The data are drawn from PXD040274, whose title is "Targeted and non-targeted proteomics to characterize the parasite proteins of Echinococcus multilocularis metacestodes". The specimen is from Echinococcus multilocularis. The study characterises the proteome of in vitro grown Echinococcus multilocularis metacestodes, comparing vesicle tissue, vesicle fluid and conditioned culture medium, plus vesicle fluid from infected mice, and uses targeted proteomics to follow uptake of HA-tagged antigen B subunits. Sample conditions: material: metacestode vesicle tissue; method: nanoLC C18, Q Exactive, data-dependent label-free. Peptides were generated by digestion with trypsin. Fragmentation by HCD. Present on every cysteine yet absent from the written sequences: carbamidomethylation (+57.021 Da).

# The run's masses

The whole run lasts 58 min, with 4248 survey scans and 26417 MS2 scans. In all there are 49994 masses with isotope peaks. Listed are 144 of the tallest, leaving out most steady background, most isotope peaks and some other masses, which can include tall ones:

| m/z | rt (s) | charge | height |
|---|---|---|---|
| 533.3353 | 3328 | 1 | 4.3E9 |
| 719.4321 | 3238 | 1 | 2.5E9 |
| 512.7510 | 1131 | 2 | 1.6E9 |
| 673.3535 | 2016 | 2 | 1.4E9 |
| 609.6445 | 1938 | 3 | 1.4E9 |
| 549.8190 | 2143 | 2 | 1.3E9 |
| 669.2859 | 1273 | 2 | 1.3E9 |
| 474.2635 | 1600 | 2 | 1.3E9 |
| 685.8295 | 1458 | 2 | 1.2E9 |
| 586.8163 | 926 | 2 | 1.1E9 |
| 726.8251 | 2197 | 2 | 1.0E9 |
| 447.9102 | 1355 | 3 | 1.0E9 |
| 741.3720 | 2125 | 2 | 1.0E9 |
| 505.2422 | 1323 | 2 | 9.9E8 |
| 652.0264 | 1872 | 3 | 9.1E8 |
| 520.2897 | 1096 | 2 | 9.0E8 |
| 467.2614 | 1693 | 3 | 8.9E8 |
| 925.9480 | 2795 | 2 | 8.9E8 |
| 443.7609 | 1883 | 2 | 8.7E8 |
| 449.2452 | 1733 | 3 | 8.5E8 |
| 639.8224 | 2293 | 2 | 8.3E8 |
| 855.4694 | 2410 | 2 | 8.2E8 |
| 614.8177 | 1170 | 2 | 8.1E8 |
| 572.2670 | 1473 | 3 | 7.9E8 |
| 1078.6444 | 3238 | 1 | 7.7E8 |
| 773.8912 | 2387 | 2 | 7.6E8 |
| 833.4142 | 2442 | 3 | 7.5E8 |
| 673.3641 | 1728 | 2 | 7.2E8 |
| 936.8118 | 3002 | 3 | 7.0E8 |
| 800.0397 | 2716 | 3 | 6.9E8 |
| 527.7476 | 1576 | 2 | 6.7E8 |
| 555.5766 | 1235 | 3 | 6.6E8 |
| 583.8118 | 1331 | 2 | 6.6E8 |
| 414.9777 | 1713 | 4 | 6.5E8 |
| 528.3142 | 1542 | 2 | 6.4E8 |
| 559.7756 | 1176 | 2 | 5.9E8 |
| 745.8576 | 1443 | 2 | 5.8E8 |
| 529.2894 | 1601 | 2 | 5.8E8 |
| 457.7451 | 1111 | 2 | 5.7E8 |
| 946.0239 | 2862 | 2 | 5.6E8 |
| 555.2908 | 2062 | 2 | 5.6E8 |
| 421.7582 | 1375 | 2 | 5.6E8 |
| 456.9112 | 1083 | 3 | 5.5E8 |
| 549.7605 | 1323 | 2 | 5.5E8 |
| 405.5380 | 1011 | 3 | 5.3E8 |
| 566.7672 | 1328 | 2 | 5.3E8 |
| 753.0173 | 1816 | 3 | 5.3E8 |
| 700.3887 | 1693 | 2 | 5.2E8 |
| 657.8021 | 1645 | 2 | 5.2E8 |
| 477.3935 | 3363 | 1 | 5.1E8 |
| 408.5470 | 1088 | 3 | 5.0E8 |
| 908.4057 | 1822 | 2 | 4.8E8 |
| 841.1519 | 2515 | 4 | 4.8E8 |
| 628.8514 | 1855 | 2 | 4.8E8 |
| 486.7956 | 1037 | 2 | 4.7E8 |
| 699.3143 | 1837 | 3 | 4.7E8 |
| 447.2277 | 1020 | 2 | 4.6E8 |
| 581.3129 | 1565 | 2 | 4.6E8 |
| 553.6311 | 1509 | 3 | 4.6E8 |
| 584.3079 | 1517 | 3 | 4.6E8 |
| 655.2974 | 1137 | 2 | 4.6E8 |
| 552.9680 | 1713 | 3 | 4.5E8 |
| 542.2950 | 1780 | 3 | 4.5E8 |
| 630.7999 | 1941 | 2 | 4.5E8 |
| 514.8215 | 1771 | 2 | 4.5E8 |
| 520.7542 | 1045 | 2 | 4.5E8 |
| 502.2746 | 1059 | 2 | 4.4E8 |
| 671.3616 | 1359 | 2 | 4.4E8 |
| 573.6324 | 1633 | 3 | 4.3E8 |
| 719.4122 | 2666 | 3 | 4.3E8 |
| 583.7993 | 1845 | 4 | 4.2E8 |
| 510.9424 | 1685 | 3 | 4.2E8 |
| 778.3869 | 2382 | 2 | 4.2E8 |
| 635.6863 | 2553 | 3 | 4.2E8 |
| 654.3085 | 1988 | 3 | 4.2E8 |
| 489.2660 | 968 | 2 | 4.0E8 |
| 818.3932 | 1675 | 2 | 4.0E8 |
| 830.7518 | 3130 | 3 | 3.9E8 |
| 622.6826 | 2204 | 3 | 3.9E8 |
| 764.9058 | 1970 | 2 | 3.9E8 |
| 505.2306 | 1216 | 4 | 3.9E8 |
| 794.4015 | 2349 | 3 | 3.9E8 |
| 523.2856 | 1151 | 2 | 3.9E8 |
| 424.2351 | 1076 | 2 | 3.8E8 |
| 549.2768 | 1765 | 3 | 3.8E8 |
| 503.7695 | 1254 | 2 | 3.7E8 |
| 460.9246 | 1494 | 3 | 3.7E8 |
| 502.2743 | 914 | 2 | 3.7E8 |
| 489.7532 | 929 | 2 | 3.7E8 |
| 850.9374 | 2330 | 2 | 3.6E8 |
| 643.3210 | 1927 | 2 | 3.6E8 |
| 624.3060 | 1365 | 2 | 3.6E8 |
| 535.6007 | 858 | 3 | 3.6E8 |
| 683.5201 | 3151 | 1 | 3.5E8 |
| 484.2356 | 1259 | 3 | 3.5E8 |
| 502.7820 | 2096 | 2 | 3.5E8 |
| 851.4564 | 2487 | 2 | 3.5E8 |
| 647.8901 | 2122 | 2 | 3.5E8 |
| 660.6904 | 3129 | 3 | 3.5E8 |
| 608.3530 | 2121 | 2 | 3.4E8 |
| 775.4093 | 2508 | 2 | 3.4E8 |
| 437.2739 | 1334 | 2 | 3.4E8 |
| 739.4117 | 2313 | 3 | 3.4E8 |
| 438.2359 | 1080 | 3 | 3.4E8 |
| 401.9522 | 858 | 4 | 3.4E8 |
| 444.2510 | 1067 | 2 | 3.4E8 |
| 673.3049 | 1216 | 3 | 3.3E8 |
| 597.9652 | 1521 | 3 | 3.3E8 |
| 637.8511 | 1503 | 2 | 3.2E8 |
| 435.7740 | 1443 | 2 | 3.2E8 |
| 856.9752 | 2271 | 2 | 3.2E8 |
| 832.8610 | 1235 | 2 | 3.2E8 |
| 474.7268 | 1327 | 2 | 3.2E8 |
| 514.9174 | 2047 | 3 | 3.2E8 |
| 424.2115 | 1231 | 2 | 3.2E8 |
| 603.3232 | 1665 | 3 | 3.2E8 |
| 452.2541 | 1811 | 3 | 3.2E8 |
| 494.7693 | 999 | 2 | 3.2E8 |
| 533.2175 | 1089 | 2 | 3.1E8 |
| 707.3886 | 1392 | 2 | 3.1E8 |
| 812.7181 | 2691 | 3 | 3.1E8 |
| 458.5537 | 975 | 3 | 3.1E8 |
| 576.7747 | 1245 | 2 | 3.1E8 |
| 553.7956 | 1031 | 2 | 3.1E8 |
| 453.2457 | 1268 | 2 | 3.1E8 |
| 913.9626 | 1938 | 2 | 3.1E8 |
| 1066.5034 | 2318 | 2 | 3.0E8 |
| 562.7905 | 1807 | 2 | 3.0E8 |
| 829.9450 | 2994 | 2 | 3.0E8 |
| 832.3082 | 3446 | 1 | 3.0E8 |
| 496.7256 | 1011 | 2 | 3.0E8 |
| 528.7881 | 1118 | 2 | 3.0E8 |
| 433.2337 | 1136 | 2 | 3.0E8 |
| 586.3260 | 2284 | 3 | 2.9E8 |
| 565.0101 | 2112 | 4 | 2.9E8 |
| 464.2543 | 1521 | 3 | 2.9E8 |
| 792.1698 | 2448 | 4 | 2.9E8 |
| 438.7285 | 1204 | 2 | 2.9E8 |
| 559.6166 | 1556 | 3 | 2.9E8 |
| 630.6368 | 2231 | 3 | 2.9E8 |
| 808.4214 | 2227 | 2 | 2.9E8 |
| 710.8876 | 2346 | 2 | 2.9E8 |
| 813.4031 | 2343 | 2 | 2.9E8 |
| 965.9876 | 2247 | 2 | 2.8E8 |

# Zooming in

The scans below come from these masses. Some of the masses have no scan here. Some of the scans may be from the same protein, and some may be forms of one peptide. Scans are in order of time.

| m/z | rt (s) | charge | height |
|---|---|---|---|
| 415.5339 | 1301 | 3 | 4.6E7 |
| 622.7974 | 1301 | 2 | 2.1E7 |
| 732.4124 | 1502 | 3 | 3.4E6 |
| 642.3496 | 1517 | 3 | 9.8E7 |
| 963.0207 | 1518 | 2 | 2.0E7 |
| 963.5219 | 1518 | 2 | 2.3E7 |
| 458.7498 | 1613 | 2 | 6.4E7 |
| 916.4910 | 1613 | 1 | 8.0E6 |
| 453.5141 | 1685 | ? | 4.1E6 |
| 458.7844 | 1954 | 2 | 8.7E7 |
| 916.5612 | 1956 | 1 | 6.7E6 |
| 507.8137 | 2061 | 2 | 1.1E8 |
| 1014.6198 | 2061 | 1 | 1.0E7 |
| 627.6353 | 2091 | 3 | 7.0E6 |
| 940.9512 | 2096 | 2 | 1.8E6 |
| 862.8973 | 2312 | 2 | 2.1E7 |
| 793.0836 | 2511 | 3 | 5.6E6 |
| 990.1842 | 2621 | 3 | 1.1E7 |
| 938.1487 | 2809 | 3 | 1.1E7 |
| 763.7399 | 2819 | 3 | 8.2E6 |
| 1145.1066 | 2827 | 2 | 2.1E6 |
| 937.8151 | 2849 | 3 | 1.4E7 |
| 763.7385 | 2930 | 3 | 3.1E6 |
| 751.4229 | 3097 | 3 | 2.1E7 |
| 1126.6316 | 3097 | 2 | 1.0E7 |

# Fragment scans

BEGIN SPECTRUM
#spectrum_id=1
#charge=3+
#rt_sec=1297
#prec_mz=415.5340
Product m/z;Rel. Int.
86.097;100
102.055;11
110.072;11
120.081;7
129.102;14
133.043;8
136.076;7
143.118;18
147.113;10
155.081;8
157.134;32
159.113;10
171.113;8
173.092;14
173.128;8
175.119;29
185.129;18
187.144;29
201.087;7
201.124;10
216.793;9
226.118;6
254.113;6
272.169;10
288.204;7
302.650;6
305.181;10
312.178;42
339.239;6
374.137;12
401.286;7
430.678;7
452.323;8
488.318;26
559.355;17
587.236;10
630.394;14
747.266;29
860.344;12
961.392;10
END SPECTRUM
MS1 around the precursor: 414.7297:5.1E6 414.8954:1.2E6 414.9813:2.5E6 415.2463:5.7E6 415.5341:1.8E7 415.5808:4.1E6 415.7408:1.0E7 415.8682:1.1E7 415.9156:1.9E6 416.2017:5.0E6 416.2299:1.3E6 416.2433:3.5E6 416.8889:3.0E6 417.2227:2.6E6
Peak assignments: 86.097 [imm L/I], 110.072 [imm H], 133.043 [imm C(cam)], 143.118 [AV-CO internal], 157.134 [a2], 171.113 [AV internal], 173.128 [VT-CO internal], 175.119 [y1], 185.129 [b2], 201.124 [VT internal], 312.178 [y2], 374.137 [y5^2], 430.678 [y6^2], 587.236 [y4], 747.266 [y5], 860.344 [y6], 961.392 [y7]
Shortlist: {"LAVTLCCDHR": "almost certain"}
From: Acetyltransferase component of pyruvate dehydrogenase complex (EmuJ_000321550, A0A068XV20)

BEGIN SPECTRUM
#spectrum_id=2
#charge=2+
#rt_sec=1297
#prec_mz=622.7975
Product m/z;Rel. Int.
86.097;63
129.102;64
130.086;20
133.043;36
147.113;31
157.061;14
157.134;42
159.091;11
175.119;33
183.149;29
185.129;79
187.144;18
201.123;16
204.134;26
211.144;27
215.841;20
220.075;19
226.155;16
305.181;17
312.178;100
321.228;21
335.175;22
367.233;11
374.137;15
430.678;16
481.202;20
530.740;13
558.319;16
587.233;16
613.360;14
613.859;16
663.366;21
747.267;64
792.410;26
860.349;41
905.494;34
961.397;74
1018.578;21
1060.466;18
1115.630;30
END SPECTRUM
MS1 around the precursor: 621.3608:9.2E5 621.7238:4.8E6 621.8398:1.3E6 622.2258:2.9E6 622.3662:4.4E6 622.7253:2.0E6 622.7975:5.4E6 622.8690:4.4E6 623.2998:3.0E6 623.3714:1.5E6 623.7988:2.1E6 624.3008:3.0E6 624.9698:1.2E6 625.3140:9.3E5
The same neutral mass as scan 1, at another charge and at about the same time. The peaks in common include that scan's y1, y2, y4, y5, y5^2, y6, y6^2 and y7.
Peak assignments: 86.097 [imm L/I], 133.043 [imm C(cam)], 157.134 [a2], 175.119 [y1], 185.129 [b2], 201.123 [VT internal], 312.178 [y2], 367.233 [b4-H2O], 374.137 [y5^2], 430.678 [y6^2], 481.202 [y7^2], 530.740 [y8^2], 587.233 [y4], 747.267 [y5], 860.349 [y6], 961.397 [y7], 1060.466 [y8]
Shortlist: {"LAVTLCCDHR": "almost certain"}
From: Acetyltransferase component of pyruvate dehydrogenase complex (EmuJ_000321550, A0A068XV20)

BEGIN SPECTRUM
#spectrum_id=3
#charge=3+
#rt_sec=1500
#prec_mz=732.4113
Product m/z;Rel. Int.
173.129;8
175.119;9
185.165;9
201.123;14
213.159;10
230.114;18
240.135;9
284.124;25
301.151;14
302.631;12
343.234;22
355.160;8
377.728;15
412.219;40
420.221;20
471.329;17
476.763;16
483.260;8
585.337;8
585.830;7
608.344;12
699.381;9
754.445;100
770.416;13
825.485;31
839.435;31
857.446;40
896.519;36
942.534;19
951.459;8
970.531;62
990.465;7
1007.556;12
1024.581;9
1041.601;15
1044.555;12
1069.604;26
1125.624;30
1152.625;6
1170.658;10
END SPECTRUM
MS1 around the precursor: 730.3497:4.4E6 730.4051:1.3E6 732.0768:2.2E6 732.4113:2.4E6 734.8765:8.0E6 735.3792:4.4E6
Peak assignments: 173.129 [SL-CO internal], 185.165 [LV-CO internal], 201.123 [SL internal], 213.159 [LV internal], 230.114 [TQ internal], 240.135 [AAP internal], 284.124 [PGE internal], 301.151 [SVN internal], 343.234 [y3], 355.160 [APGE internal], 377.728 [y7^2], 412.219 [PGEK internal], 420.221 [b8-H2O^2], 471.329 [y4], 476.763 [b9-H2O^2], 585.337 [b5], 585.830 [b11^2], 608.344 [PGEKPV internal], 699.381 [b6], 754.445 [y7], 770.416 [b7], 825.485 [y8], 839.435 [b8-H2O], 857.446 [b8], 896.519 [y9], 942.534 [a9], 970.531 [b9], 1007.556 [y10-NH3], 1024.581 [y10], 1041.601 [a10], 1069.604 [b10], 1125.624 [y11], 1152.625 [b11-H2O], 1170.658 [b11]
Shortlist: {"LRESVNASLVTQAAPGEKPVK with an M+1 precursor": "almost certain"}
From: Acetyltransferase component of pyruvate dehydrogenase complex (EmuJ_000321550, A0A068XV20)

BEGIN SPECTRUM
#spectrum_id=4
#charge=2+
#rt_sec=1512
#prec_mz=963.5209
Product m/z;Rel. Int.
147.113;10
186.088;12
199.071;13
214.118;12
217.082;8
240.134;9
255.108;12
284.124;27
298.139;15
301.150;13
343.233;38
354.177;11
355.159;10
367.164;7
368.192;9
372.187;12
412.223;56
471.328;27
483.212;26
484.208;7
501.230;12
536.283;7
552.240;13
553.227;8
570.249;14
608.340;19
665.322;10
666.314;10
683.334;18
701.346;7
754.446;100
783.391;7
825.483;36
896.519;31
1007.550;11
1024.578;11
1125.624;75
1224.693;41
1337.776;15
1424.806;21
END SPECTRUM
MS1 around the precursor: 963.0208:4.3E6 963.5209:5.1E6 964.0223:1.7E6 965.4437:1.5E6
Peak assignments: 147.113 [y1], 186.088 [NA internal], 199.071 [b2-H2O], 214.118 [VN internal], 217.082 [b2], 240.134 [AAP internal], 284.124 [PGE internal], 298.139 [b3-H2O], 301.150 [SVN internal], 343.233 [y3], 355.159 [APGE internal], 368.192 [QAAP internal], 372.187 [SVNA internal], 471.328 [y4], 484.208 [b5-NH3], 501.230 [b5], 570.249 [b6-H2O], 608.340 [PGEKPV internal], 683.334 [b7-H2O], 701.346 [b7], 754.446 [y7], 783.391 [b8-NH3], 825.483 [y8], 896.519 [y9], 1007.550 [y10-NH3], 1024.578 [y10], 1125.624 [y11], 1224.693 [y12], 1337.776 [y13], 1424.806 [y14]
Shortlist: {"ESVNASLVTQAAPGEKPVK with an M+1 precursor": "almost certain"}
From: Acetyltransferase component of pyruvate dehydrogenase complex (EmuJ_000321550, A0A068XV20)

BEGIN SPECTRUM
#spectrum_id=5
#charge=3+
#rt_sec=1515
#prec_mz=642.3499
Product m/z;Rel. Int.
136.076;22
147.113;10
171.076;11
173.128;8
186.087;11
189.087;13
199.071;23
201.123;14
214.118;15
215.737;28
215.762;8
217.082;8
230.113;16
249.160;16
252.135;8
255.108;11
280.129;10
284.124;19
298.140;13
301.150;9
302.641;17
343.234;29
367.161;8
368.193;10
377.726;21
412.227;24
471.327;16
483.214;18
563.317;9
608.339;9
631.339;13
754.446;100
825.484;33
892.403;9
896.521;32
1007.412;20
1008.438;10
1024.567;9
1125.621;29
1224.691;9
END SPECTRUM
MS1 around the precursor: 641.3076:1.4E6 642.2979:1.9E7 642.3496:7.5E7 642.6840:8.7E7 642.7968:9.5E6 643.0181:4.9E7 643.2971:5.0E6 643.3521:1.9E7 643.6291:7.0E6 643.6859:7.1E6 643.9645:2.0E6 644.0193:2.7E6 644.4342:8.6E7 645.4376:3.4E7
Peak assignments: 147.113 [y1], 173.128 [SL-CO internal], 186.087 [NA internal], 189.087 [a2], 199.071 [b2-H2O], 201.123 [SL internal], 214.118 [VN internal], 217.082 [b2], 230.113 [TQ internal], 284.124 [PGE internal], 298.140 [b3-H2O], 301.150 [SVN internal], 343.234 [y3], 368.193 [QAAP internal], 377.726 [y7^2], 471.327 [y4], 483.214 [b5-H2O], 563.317 [y11^2], 608.339 [PGEKPV internal], 754.446 [y7], 825.484 [y8], 896.521 [y9], 1024.567 [y10], 1125.621 [y11], 1224.691 [y12]
Shortlist: {"ESVNASLVTQAAPGEKPVK": "almost certain"}
From: Acetyltransferase component of pyruvate dehydrogenase complex (EmuJ_000321550, A0A068XV20)

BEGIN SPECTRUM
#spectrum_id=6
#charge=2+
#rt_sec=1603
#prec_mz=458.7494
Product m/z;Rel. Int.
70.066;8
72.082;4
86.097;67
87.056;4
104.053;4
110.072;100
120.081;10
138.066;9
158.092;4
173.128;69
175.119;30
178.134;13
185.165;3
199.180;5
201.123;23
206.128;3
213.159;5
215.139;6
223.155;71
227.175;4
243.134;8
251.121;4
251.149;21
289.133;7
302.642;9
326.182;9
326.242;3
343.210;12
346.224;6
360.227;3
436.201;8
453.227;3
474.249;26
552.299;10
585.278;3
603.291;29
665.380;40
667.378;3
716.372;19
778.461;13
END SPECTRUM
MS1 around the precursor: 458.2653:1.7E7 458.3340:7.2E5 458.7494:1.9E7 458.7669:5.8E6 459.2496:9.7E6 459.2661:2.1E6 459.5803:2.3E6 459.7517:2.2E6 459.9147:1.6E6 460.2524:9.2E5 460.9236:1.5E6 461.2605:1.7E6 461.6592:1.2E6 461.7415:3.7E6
Peak assignments: 70.066 [imm P], 86.097 [imm L/I], 104.053 [imm M], 158.092 [y1-NH3], 173.128 [a2], 175.119 [y1], 199.180 [LI-CO internal], 201.123 [b2], 215.139 [IE-CO internal], 227.175 [LI internal], 243.134 [IE internal], 326.182 [y3-NH3], 343.210 [y3], 474.249 [y4], 585.278 [y5-H2O], 603.291 [y5], 716.372 [y6]
Shortlist: {"SLIEMPAR": "almost certain"}
From: Acetyltransferase component of pyruvate dehydrogenase complex (EmuJ_000321550, A0A068XV20)
Apparently also in the isolation window: HIIVFMR, 2+, precursor 458.27. Ions: 251.149 [b2], 453.227 [y3], 552.299 [y4], 665.380 [y5], 778.461 [y6]

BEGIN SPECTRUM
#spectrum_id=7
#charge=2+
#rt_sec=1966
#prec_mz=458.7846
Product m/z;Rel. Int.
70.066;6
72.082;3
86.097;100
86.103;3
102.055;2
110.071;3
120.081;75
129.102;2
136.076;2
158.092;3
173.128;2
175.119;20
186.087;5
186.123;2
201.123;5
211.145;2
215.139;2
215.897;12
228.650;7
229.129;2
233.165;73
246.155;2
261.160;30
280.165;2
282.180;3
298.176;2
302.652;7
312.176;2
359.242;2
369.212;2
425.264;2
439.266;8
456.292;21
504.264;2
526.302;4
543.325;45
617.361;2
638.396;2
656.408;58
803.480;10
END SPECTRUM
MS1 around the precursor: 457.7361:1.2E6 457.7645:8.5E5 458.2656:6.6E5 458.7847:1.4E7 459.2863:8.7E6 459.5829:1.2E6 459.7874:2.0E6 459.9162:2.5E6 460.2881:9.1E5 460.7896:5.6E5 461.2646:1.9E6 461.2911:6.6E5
Peak assignments: 70.066 [imm P], 86.097 [imm L/I], 120.081 [imm F], 158.092 [y1-NH3], 173.128 [IS-CO internal], 175.119 [y1], 201.123 [IS internal], 211.145 [PL internal], 228.650 [y4^2], 229.129 [y2-NH3], 233.165 [a2], 246.155 [y2], 261.160 [b2], 280.165 [ISP-H2O internal], 282.180 [PLA internal], 298.176 [ISP internal], 359.242 [y3], 369.212 [SPLA internal], 439.266 [y4-NH3], 456.292 [y4], 526.302 [y5-NH3], 543.325 [y5], 638.396 [y6-H2O], 656.408 [y6], 803.480 [y7]
Shortlist: {"LFISPLAR": "almost certain"}
From: Acetyltransferase component of pyruvate dehydrogenase complex (EmuJ_000321550, A0A068XV20)

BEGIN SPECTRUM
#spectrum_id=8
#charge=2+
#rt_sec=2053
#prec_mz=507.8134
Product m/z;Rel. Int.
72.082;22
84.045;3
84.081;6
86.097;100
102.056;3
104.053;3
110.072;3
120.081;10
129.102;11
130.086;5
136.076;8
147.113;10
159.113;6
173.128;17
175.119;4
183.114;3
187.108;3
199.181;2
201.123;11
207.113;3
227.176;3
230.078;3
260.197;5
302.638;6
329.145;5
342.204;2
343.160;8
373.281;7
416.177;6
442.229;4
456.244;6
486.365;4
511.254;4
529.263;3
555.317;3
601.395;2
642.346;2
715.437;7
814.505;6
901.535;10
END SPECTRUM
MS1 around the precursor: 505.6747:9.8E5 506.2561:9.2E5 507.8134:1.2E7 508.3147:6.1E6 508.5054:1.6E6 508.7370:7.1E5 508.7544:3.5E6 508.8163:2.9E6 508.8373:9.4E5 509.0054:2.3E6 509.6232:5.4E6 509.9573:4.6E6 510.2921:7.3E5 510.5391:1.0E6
Peak assignments: 72.082 [imm V], 84.081 [imm K-NH3], 86.097 [imm L/I], 129.102 [y1-H2O], 130.086 [y1-NH3], 147.113 [y1], 159.113 [SV-CO internal], 173.128 [a2], 183.114 [b2-H2O], 187.108 [SV internal], 199.181 [IL-CO internal], 201.123 [b2], 227.176 [IL internal], 230.078 [ND internal], 260.197 [y2], 329.145 [VND internal], 342.204 [DIL internal], 343.160 [NDI internal], 373.281 [y3], 416.177 [SVND internal], 442.229 [VNDI internal], 456.244 [NDIL internal], 486.365 [y4], 511.254 [b5-H2O], 529.263 [b5], 601.395 [y5], 642.346 [b6], 715.437 [y6], 814.505 [y7], 901.535 [y8]
Shortlist: {"ISVNDILIK": "almost certain"}
From: Acetyltransferase component of pyruvate dehydrogenase complex (EmuJ_000321550, A0A068XV20)

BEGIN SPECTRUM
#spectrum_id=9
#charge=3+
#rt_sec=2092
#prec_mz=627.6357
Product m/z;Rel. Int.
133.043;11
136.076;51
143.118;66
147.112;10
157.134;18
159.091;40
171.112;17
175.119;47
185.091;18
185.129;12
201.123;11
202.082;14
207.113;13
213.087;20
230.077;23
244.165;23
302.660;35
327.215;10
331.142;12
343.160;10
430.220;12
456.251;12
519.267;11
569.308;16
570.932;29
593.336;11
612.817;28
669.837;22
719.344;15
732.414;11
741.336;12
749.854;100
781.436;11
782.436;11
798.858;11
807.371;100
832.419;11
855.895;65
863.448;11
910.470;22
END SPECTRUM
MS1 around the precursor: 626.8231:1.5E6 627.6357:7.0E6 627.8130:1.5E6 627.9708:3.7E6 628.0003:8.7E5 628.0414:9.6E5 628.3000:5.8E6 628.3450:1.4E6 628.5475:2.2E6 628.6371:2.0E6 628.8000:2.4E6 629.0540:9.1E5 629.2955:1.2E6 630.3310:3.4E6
Peak assignments: 133.043 [imm C(cam)], 143.118 [a2], 159.091 [imm W], 171.112 [b2], 175.119 [y1], 185.091 [PD-CO internal], 202.082 [NS internal], 213.087 [PD internal], 569.308 [y9^2], 570.932 [y14^3], 612.817 [y10^2], 669.837 [y11^2], 732.414 [y6-NH3], 741.336 [y12-NH3^2], 749.854 [y12^2], 798.858 [y13-NH3^2], 807.371 [y13^2], 855.895 [y14^2], 863.448 [y7-NH3]
Shortlist: {"AVPDCNSAWMGTFIRR": "highly likely"}
From: Acetyltransferase component of pyruvate dehydrogenase complex (EmuJ_000321550, A0A068XV20)

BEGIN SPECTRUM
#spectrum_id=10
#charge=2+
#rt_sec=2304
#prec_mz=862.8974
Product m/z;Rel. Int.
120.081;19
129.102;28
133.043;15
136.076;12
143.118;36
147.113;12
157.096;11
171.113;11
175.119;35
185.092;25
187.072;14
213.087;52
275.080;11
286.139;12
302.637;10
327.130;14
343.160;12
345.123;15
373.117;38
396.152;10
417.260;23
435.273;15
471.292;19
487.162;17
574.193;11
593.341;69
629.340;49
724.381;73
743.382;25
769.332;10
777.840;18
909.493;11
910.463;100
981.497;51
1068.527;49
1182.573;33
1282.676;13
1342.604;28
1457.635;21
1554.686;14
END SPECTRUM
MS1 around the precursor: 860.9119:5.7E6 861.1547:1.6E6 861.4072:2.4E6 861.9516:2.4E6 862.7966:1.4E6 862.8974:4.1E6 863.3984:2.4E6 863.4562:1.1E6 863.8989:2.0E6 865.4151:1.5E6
Compared with scan 9, the neutral mass is about 156.11 Da lighter. Shared peaks include that scan's b2 and y1. Moved by the same mass, divided by the ion's charge: that scan's y14^2 to 777.840 (y13^2 here).
Peak assignments: 120.081 [imm F], 133.043 [imm C(cam)], 143.118 [a2], 171.113 [b2], 175.119 [y1], 185.092 [PD-CO internal], 213.087 [PD internal], 275.080 [CN internal], 373.117 [PDC internal], 417.260 [y3-H2O], 435.273 [y3], 487.162 [PDCN internal], 574.193 [PDCNS internal], 593.341 [y5], 724.381 [y6], 769.332 [y13-NH3^2], 777.840 [y13^2], 910.463 [y7], 981.497 [y8], 1068.527 [y9], 1182.573 [y10], 1342.604 [y11], 1457.635 [y12], 1554.686 [y13]
Shortlist: {"AVPDCNSAWMGTFIR": "almost certain"}
From: Acetyltransferase component of pyruvate dehydrogenase complex (EmuJ_000321550, A0A068XV20)

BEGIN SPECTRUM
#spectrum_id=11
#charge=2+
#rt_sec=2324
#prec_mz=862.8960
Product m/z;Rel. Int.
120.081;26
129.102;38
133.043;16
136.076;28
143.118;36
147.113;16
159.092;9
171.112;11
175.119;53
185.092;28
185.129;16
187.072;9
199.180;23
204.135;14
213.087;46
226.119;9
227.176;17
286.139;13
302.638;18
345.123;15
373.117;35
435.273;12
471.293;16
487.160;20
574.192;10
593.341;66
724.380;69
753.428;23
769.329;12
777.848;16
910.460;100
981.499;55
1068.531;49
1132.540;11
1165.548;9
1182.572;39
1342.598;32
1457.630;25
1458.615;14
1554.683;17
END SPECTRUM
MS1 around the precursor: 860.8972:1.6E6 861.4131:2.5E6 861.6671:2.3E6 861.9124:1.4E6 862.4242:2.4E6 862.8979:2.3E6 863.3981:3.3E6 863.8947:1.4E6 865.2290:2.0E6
Same precursor as scan 10 and at about the same time. The peaks in common include that scan's y7, y8, y9, y10, y11, y12, y13 and y13^2.
Peak assignments: 120.081 [imm F], 133.043 [imm C(cam)], 143.118 [a2], 159.092 [imm W], 171.112 [b2], 175.119 [y1], 185.092 [PD-CO internal], 213.087 [PD internal], 373.117 [PDC internal], 435.273 [y3], 487.160 [PDCN internal], 574.192 [PDCNS internal], 593.341 [y5], 724.380 [y6], 769.329 [y13-NH3^2], 777.848 [y13^2], 910.460 [y7], 981.499 [y8], 1068.531 [y9], 1165.548 [y10-NH3], 1182.572 [y10], 1342.598 [y11], 1457.630 [y12], 1554.683 [y13]
Shortlist: {"AVPDCNSAWMGTFIR": "almost certain"}
From: Acetyltransferase component of pyruvate dehydrogenase complex (EmuJ_000321550, A0A068XV20)

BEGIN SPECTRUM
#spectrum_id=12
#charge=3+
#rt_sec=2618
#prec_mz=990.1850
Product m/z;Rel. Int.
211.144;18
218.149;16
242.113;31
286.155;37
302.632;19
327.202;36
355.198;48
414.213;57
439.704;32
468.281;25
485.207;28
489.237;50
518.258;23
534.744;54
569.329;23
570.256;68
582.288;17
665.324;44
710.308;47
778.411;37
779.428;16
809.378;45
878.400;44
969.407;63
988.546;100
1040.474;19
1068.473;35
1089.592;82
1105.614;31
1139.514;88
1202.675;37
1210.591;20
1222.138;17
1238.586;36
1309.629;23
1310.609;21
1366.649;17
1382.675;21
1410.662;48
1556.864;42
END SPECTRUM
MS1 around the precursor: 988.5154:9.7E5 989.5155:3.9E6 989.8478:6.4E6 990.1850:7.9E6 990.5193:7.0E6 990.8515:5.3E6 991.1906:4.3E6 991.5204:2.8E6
Peak assignments: 211.144 [PI internal], 218.149 [y2], 242.113 [PSG internal], 355.198 [PSGL internal], 468.281 [PSGLI internal], 485.207 [b8^2], 518.258 [y5], 534.744 [b9^2], 569.329 [PSGLIT internal], 570.256 [b10^2], 665.324 [y6], 710.308 [b6], 778.411 [y7], 809.378 [b7], 969.407 [b8], 988.546 [y9], 1040.474 [a9], 1068.473 [b9], 1089.592 [y10], 1139.514 [b10], 1202.675 [y11], 1210.591 [a11], 1238.586 [b11], 1309.629 [b12], 1382.675 [a13], 1410.662 [b13], 1556.864 [y15]
Shortlist: {"RYTSSDVCVAVATPSGLITPIIFNADAK with an M+2 precursor": "almost certain"}
From: Acetyltransferase component of pyruvate dehydrogenase complex (EmuJ_000321550, A0A068XV20)

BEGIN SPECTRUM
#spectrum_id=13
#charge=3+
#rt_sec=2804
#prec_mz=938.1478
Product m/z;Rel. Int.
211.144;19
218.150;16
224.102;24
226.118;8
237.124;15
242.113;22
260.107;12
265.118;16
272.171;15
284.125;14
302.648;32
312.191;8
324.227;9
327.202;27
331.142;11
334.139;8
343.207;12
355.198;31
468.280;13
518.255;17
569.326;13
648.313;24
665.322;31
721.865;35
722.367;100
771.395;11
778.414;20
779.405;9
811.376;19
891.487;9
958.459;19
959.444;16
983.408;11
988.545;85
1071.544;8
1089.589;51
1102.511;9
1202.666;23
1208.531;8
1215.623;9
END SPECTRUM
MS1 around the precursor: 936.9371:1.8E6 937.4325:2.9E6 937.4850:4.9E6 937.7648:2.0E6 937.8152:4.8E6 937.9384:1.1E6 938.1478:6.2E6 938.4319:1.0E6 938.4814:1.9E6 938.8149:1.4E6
Peak assignments: 218.150 [y2], 224.102 [PSG-H2O internal], 237.124 [a2], 242.113 [PSG internal], 265.118 [b2], 312.191 [ITP internal], 324.227 [PII internal], 331.142 [CVA internal], 334.139 [b3-H2O], 355.198 [PSGL internal], 468.280 [PSGLI internal], 518.255 [y5], 569.326 [PSGLIT internal], 665.322 [y6], 778.414 [y7], 891.487 [y8], 983.408 [b9], 988.545 [y9], 1089.589 [y10], 1202.666 [y11]
Shortlist: {"YTSSDVCVAVATPSGLITPIIFNADAK with an M+2 precursor": "highly likely"}
From: Acetyltransferase component of pyruvate dehydrogenase complex (EmuJ_000321550, A0A068XV20)

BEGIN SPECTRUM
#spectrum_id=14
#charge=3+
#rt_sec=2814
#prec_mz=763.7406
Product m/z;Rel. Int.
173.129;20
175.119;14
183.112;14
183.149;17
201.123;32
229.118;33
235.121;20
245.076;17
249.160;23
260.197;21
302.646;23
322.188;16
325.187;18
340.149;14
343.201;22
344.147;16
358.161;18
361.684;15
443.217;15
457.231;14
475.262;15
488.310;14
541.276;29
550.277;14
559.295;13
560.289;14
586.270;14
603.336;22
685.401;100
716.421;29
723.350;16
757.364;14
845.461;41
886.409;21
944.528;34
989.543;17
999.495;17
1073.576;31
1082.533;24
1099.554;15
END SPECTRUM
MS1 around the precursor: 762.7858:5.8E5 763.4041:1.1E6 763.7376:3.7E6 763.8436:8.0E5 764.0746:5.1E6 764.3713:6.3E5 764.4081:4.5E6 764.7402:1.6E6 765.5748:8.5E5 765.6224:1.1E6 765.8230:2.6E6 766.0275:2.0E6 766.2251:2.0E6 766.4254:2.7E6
Peak assignments: 173.129 [TV-CO internal], 183.112 [TV-H2O internal], 201.123 [TV internal], 229.118 [VE internal], 235.121 [PH internal], 245.076 [DE internal], 260.197 [y2], 325.187 [b3-H2O], 340.149 [EVE-H2O internal], 343.201 [b3], 344.147 [DEV internal], 358.161 [EVE internal], 361.684 [b6-H2O^2], 443.217 [b7-H2O^2], 457.231 [VEVE internal], 488.310 [y4], 550.277 [b9-H2O^2], 559.295 [b9^2], 560.289 [b5-NH3], 603.336 [y5], 716.421 [y6], 723.350 [b6-NH3], 845.461 [y7], 886.409 [b7-NH3], 944.528 [y8], 999.495 [b8-NH3], 1073.576 [y9], 1099.554 [b9-H2O]
Shortlist: {"QTIPHYYLTVEVELDEVLK": "almost certain"}
From: Acetyltransferase component of pyruvate dehydrogenase complex (EmuJ_000321550, A0A068XV20)

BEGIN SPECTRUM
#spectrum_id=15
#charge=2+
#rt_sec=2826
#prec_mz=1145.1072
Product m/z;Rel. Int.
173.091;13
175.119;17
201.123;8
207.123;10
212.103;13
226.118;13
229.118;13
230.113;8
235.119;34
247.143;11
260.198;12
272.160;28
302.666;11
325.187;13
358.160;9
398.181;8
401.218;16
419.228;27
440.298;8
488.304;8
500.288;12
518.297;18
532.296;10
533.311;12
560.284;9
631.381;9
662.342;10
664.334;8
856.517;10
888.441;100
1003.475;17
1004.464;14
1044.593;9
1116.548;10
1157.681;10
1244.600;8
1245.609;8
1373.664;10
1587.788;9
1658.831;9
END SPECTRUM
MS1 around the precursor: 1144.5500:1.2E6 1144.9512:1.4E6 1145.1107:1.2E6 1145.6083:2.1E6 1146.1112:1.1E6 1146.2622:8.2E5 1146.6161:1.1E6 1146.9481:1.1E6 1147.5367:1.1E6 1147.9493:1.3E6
Peak assignments: 212.103 [b2-H2O], 230.113 [b2], 260.198 [y2], 325.187 [b3-H2O], 488.304 [y4], 560.284 [b5-NH3], 664.334 [b11-H2O^2]
Shortlist: {"QTIPHYYLTVEVELDEVLK": "about even"}
From: Acetyltransferase component of pyruvate dehydrogenase complex (EmuJ_000321550, A0A068XV20), if the peptide is right

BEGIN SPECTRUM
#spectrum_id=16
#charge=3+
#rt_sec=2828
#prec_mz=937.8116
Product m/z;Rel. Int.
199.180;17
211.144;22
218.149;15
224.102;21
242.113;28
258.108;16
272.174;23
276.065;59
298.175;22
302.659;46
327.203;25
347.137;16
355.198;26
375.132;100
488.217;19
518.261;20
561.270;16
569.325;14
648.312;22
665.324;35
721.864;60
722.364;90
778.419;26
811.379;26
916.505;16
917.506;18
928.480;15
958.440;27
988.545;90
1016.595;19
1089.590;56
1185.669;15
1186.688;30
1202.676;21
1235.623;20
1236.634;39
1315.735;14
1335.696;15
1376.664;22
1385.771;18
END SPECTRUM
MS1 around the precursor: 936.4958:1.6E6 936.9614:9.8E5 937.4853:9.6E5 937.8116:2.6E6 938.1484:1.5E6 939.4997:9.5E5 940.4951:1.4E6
Peak assignments: 218.149 [y2], 224.102 [PSG-H2O internal], 242.113 [PSG internal], 258.108 [ADA internal], 355.198 [PSGL internal], 375.132 [DVC internal], 518.261 [y5], 569.325 [PSGLIT internal], 665.324 [y6], 988.545 [y9], 1089.590 [y10], 1202.676 [y11]
Shortlist: {"YTSSDVCVAVATPSGLITPIIFNADAK with an M+1 precursor": "highly likely"}
From: Acetyltransferase component of pyruvate dehydrogenase complex (EmuJ_000321550, A0A068XV20)

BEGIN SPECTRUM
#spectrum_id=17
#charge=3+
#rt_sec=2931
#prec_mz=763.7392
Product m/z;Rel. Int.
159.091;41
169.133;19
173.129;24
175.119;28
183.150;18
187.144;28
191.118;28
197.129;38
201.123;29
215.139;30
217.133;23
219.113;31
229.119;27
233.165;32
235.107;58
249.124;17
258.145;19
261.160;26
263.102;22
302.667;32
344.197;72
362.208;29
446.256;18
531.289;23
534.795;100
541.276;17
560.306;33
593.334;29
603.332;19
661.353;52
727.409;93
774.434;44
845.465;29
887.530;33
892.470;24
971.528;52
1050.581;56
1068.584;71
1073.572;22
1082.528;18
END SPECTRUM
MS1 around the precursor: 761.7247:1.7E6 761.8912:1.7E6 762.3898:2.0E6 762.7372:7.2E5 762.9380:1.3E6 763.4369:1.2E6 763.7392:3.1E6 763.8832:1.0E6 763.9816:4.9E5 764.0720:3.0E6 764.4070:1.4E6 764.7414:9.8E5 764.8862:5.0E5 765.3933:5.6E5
The same precursor as scan 14, but 2 min later. Recurring here: that scan's y5, y7 and y9.
Peak assignments: 603.332 [y5], 845.465 [y7], 1073.572 [y9]
Shortlist: {"QTIPHYYLTVEVELDEVLK": "about even"}
From: Acetyltransferase component of pyruvate dehydrogenase complex (EmuJ_000321550, A0A068XV20), if the peptide is right
Apparently also in the isolation window: LTFLYLITGNLEK, 2+, precursor 762.94. Ions: 215.139 [b2], 362.208 [b3], 560.306 [y5], 661.353 [y6], 774.434 [y7], 1050.581 [y9]

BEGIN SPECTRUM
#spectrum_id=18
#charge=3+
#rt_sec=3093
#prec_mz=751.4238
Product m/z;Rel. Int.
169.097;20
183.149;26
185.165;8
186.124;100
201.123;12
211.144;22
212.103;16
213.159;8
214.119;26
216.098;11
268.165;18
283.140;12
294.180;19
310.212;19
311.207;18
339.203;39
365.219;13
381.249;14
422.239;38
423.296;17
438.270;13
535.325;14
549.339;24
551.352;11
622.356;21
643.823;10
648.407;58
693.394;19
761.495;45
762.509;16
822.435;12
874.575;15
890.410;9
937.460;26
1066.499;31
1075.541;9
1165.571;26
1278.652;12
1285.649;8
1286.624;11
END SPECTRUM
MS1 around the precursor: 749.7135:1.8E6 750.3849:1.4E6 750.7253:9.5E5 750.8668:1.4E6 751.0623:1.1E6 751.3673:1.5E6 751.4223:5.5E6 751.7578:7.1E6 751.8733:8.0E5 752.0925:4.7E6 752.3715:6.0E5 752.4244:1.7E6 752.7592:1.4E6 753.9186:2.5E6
Peak assignments: 169.097 [AP internal], 183.149 [PI-CO internal], 185.165 [LV-CO internal], 186.124 [a2], 201.123 [SI internal], 211.144 [PI internal], 213.159 [LV internal], 214.119 [b2], 268.165 [y5^2], 294.180 [y2], 310.212 [VPI internal], 339.203 [PIGA internal], 365.219 [y3], 381.249 [APLV internal], 422.239 [y4], 423.296 [PLVI internal], 535.325 [y5], 549.339 [PIGAPL internal], 622.356 [y6], 693.394 [y7], 822.435 [y8], 937.460 [y9], 1066.499 [y10], 1165.571 [y11], 1278.652 [y12]
Shortlist: {"NVPIGAPLVIIVEDEASIGAFK": "almost certain"}
From: Acetyltransferase component of pyruvate dehydrogenase complex (EmuJ_000321550, A0A068XV20)

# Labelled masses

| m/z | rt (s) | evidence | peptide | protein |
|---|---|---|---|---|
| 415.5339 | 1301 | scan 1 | LAVTLCCDHR | Acetyltransferase component of pyruvate dehydrogenase complex (A0A068XV20) |
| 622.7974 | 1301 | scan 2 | LAVTLCCDHR | Acetyltransferase component of pyruvate dehydrogenase complex (A0A068XV20) |
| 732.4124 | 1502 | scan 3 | LRESVNASLVTQAAPGEKPVK with an M+1 precursor | Acetyltransferase component of pyruvate dehydrogenase complex (A0A068XV20) |
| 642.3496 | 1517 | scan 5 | ESVNASLVTQAAPGEKPVK | Acetyltransferase component of pyruvate dehydrogenase complex (A0A068XV20) |
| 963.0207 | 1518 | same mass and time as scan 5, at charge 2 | ESVNASLVTQAAPGEKPVK | Acetyltransferase component of pyruvate dehydrogenase complex (A0A068XV20) |
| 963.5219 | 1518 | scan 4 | ESVNASLVTQAAPGEKPVK with an M+1 precursor | Acetyltransferase component of pyruvate dehydrogenase complex (A0A068XV20) |
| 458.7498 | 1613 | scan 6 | SLIEMPAR | Acetyltransferase component of pyruvate dehydrogenase complex (A0A068XV20) |
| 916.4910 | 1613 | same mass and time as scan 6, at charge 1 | SLIEMPAR | Acetyltransferase component of pyruvate dehydrogenase complex (A0A068XV20) |
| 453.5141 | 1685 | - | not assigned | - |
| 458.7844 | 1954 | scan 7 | LFISPLAR | Acetyltransferase component of pyruvate dehydrogenase complex (A0A068XV20) |
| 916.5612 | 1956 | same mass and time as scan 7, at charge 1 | LFISPLAR | Acetyltransferase component of pyruvate dehydrogenase complex (A0A068XV20) |
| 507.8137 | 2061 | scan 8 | ISVNDILIK | Acetyltransferase component of pyruvate dehydrogenase complex (A0A068XV20) |
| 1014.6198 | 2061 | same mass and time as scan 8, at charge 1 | ISVNDILIK | Acetyltransferase component of pyruvate dehydrogenase complex (A0A068XV20) |
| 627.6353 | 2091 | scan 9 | AVPDCNSAWMGTFIRR | Acetyltransferase component of pyruvate dehydrogenase complex (A0A068XV20) |
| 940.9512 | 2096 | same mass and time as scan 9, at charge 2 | AVPDCNSAWMGTFIRR | Acetyltransferase component of pyruvate dehydrogenase complex (A0A068XV20) |
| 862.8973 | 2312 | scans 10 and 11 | AVPDCNSAWMGTFIR | Acetyltransferase component of pyruvate dehydrogenase complex (A0A068XV20) |
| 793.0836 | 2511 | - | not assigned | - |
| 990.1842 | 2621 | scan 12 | RYTSSDVCVAVATPSGLITPIIFNADAK with an M+2 precursor | Acetyltransferase component of pyruvate dehydrogenase complex (A0A068XV20) |
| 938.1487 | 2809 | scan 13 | YTSSDVCVAVATPSGLITPIIFNADAK with an M+2 precursor | Acetyltransferase component of pyruvate dehydrogenase complex (A0A068XV20) |
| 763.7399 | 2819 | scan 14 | QTIPHYYLTVEVELDEVLK | Acetyltransferase component of pyruvate dehydrogenase complex (A0A068XV20) |
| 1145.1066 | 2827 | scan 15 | QTIPHYYLTVEVELDEVLK (uncertain) | Acetyltransferase component of pyruvate dehydrogenase complex (A0A068XV20), if the peptide is right |
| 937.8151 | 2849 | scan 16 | YTSSDVCVAVATPSGLITPIIFNADAK with an M+1 precursor | Acetyltransferase component of pyruvate dehydrogenase complex (A0A068XV20) |
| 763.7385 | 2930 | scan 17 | QTIPHYYLTVEVELDEVLK (uncertain) | Acetyltransferase component of pyruvate dehydrogenase complex (A0A068XV20), if the peptide is right |
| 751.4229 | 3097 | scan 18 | NVPIGAPLVIIVEDEASIGAFK | Acetyltransferase component of pyruvate dehydrogenase complex (A0A068XV20) |
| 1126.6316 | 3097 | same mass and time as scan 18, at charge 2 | NVPIGAPLVIIVEDEASIGAFK | Acetyltransferase component of pyruvate dehydrogenase complex (A0A068XV20) |

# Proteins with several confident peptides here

- Scans 1, 2, 3, 4, 5, 6, 7, 8, 9, 10, 11, 12, 13, 14, 16 and 18: 12 peptides of Acetyltransferase component of pyruvate dehydrogenase complex (EmuJ_000321550, A0A068XV20). These scans cover residues 131-152, 217-224, 287-335, 343-385, 464-473 and 489-496 of its 499 residues. Scans 15 and 17 may belong here too.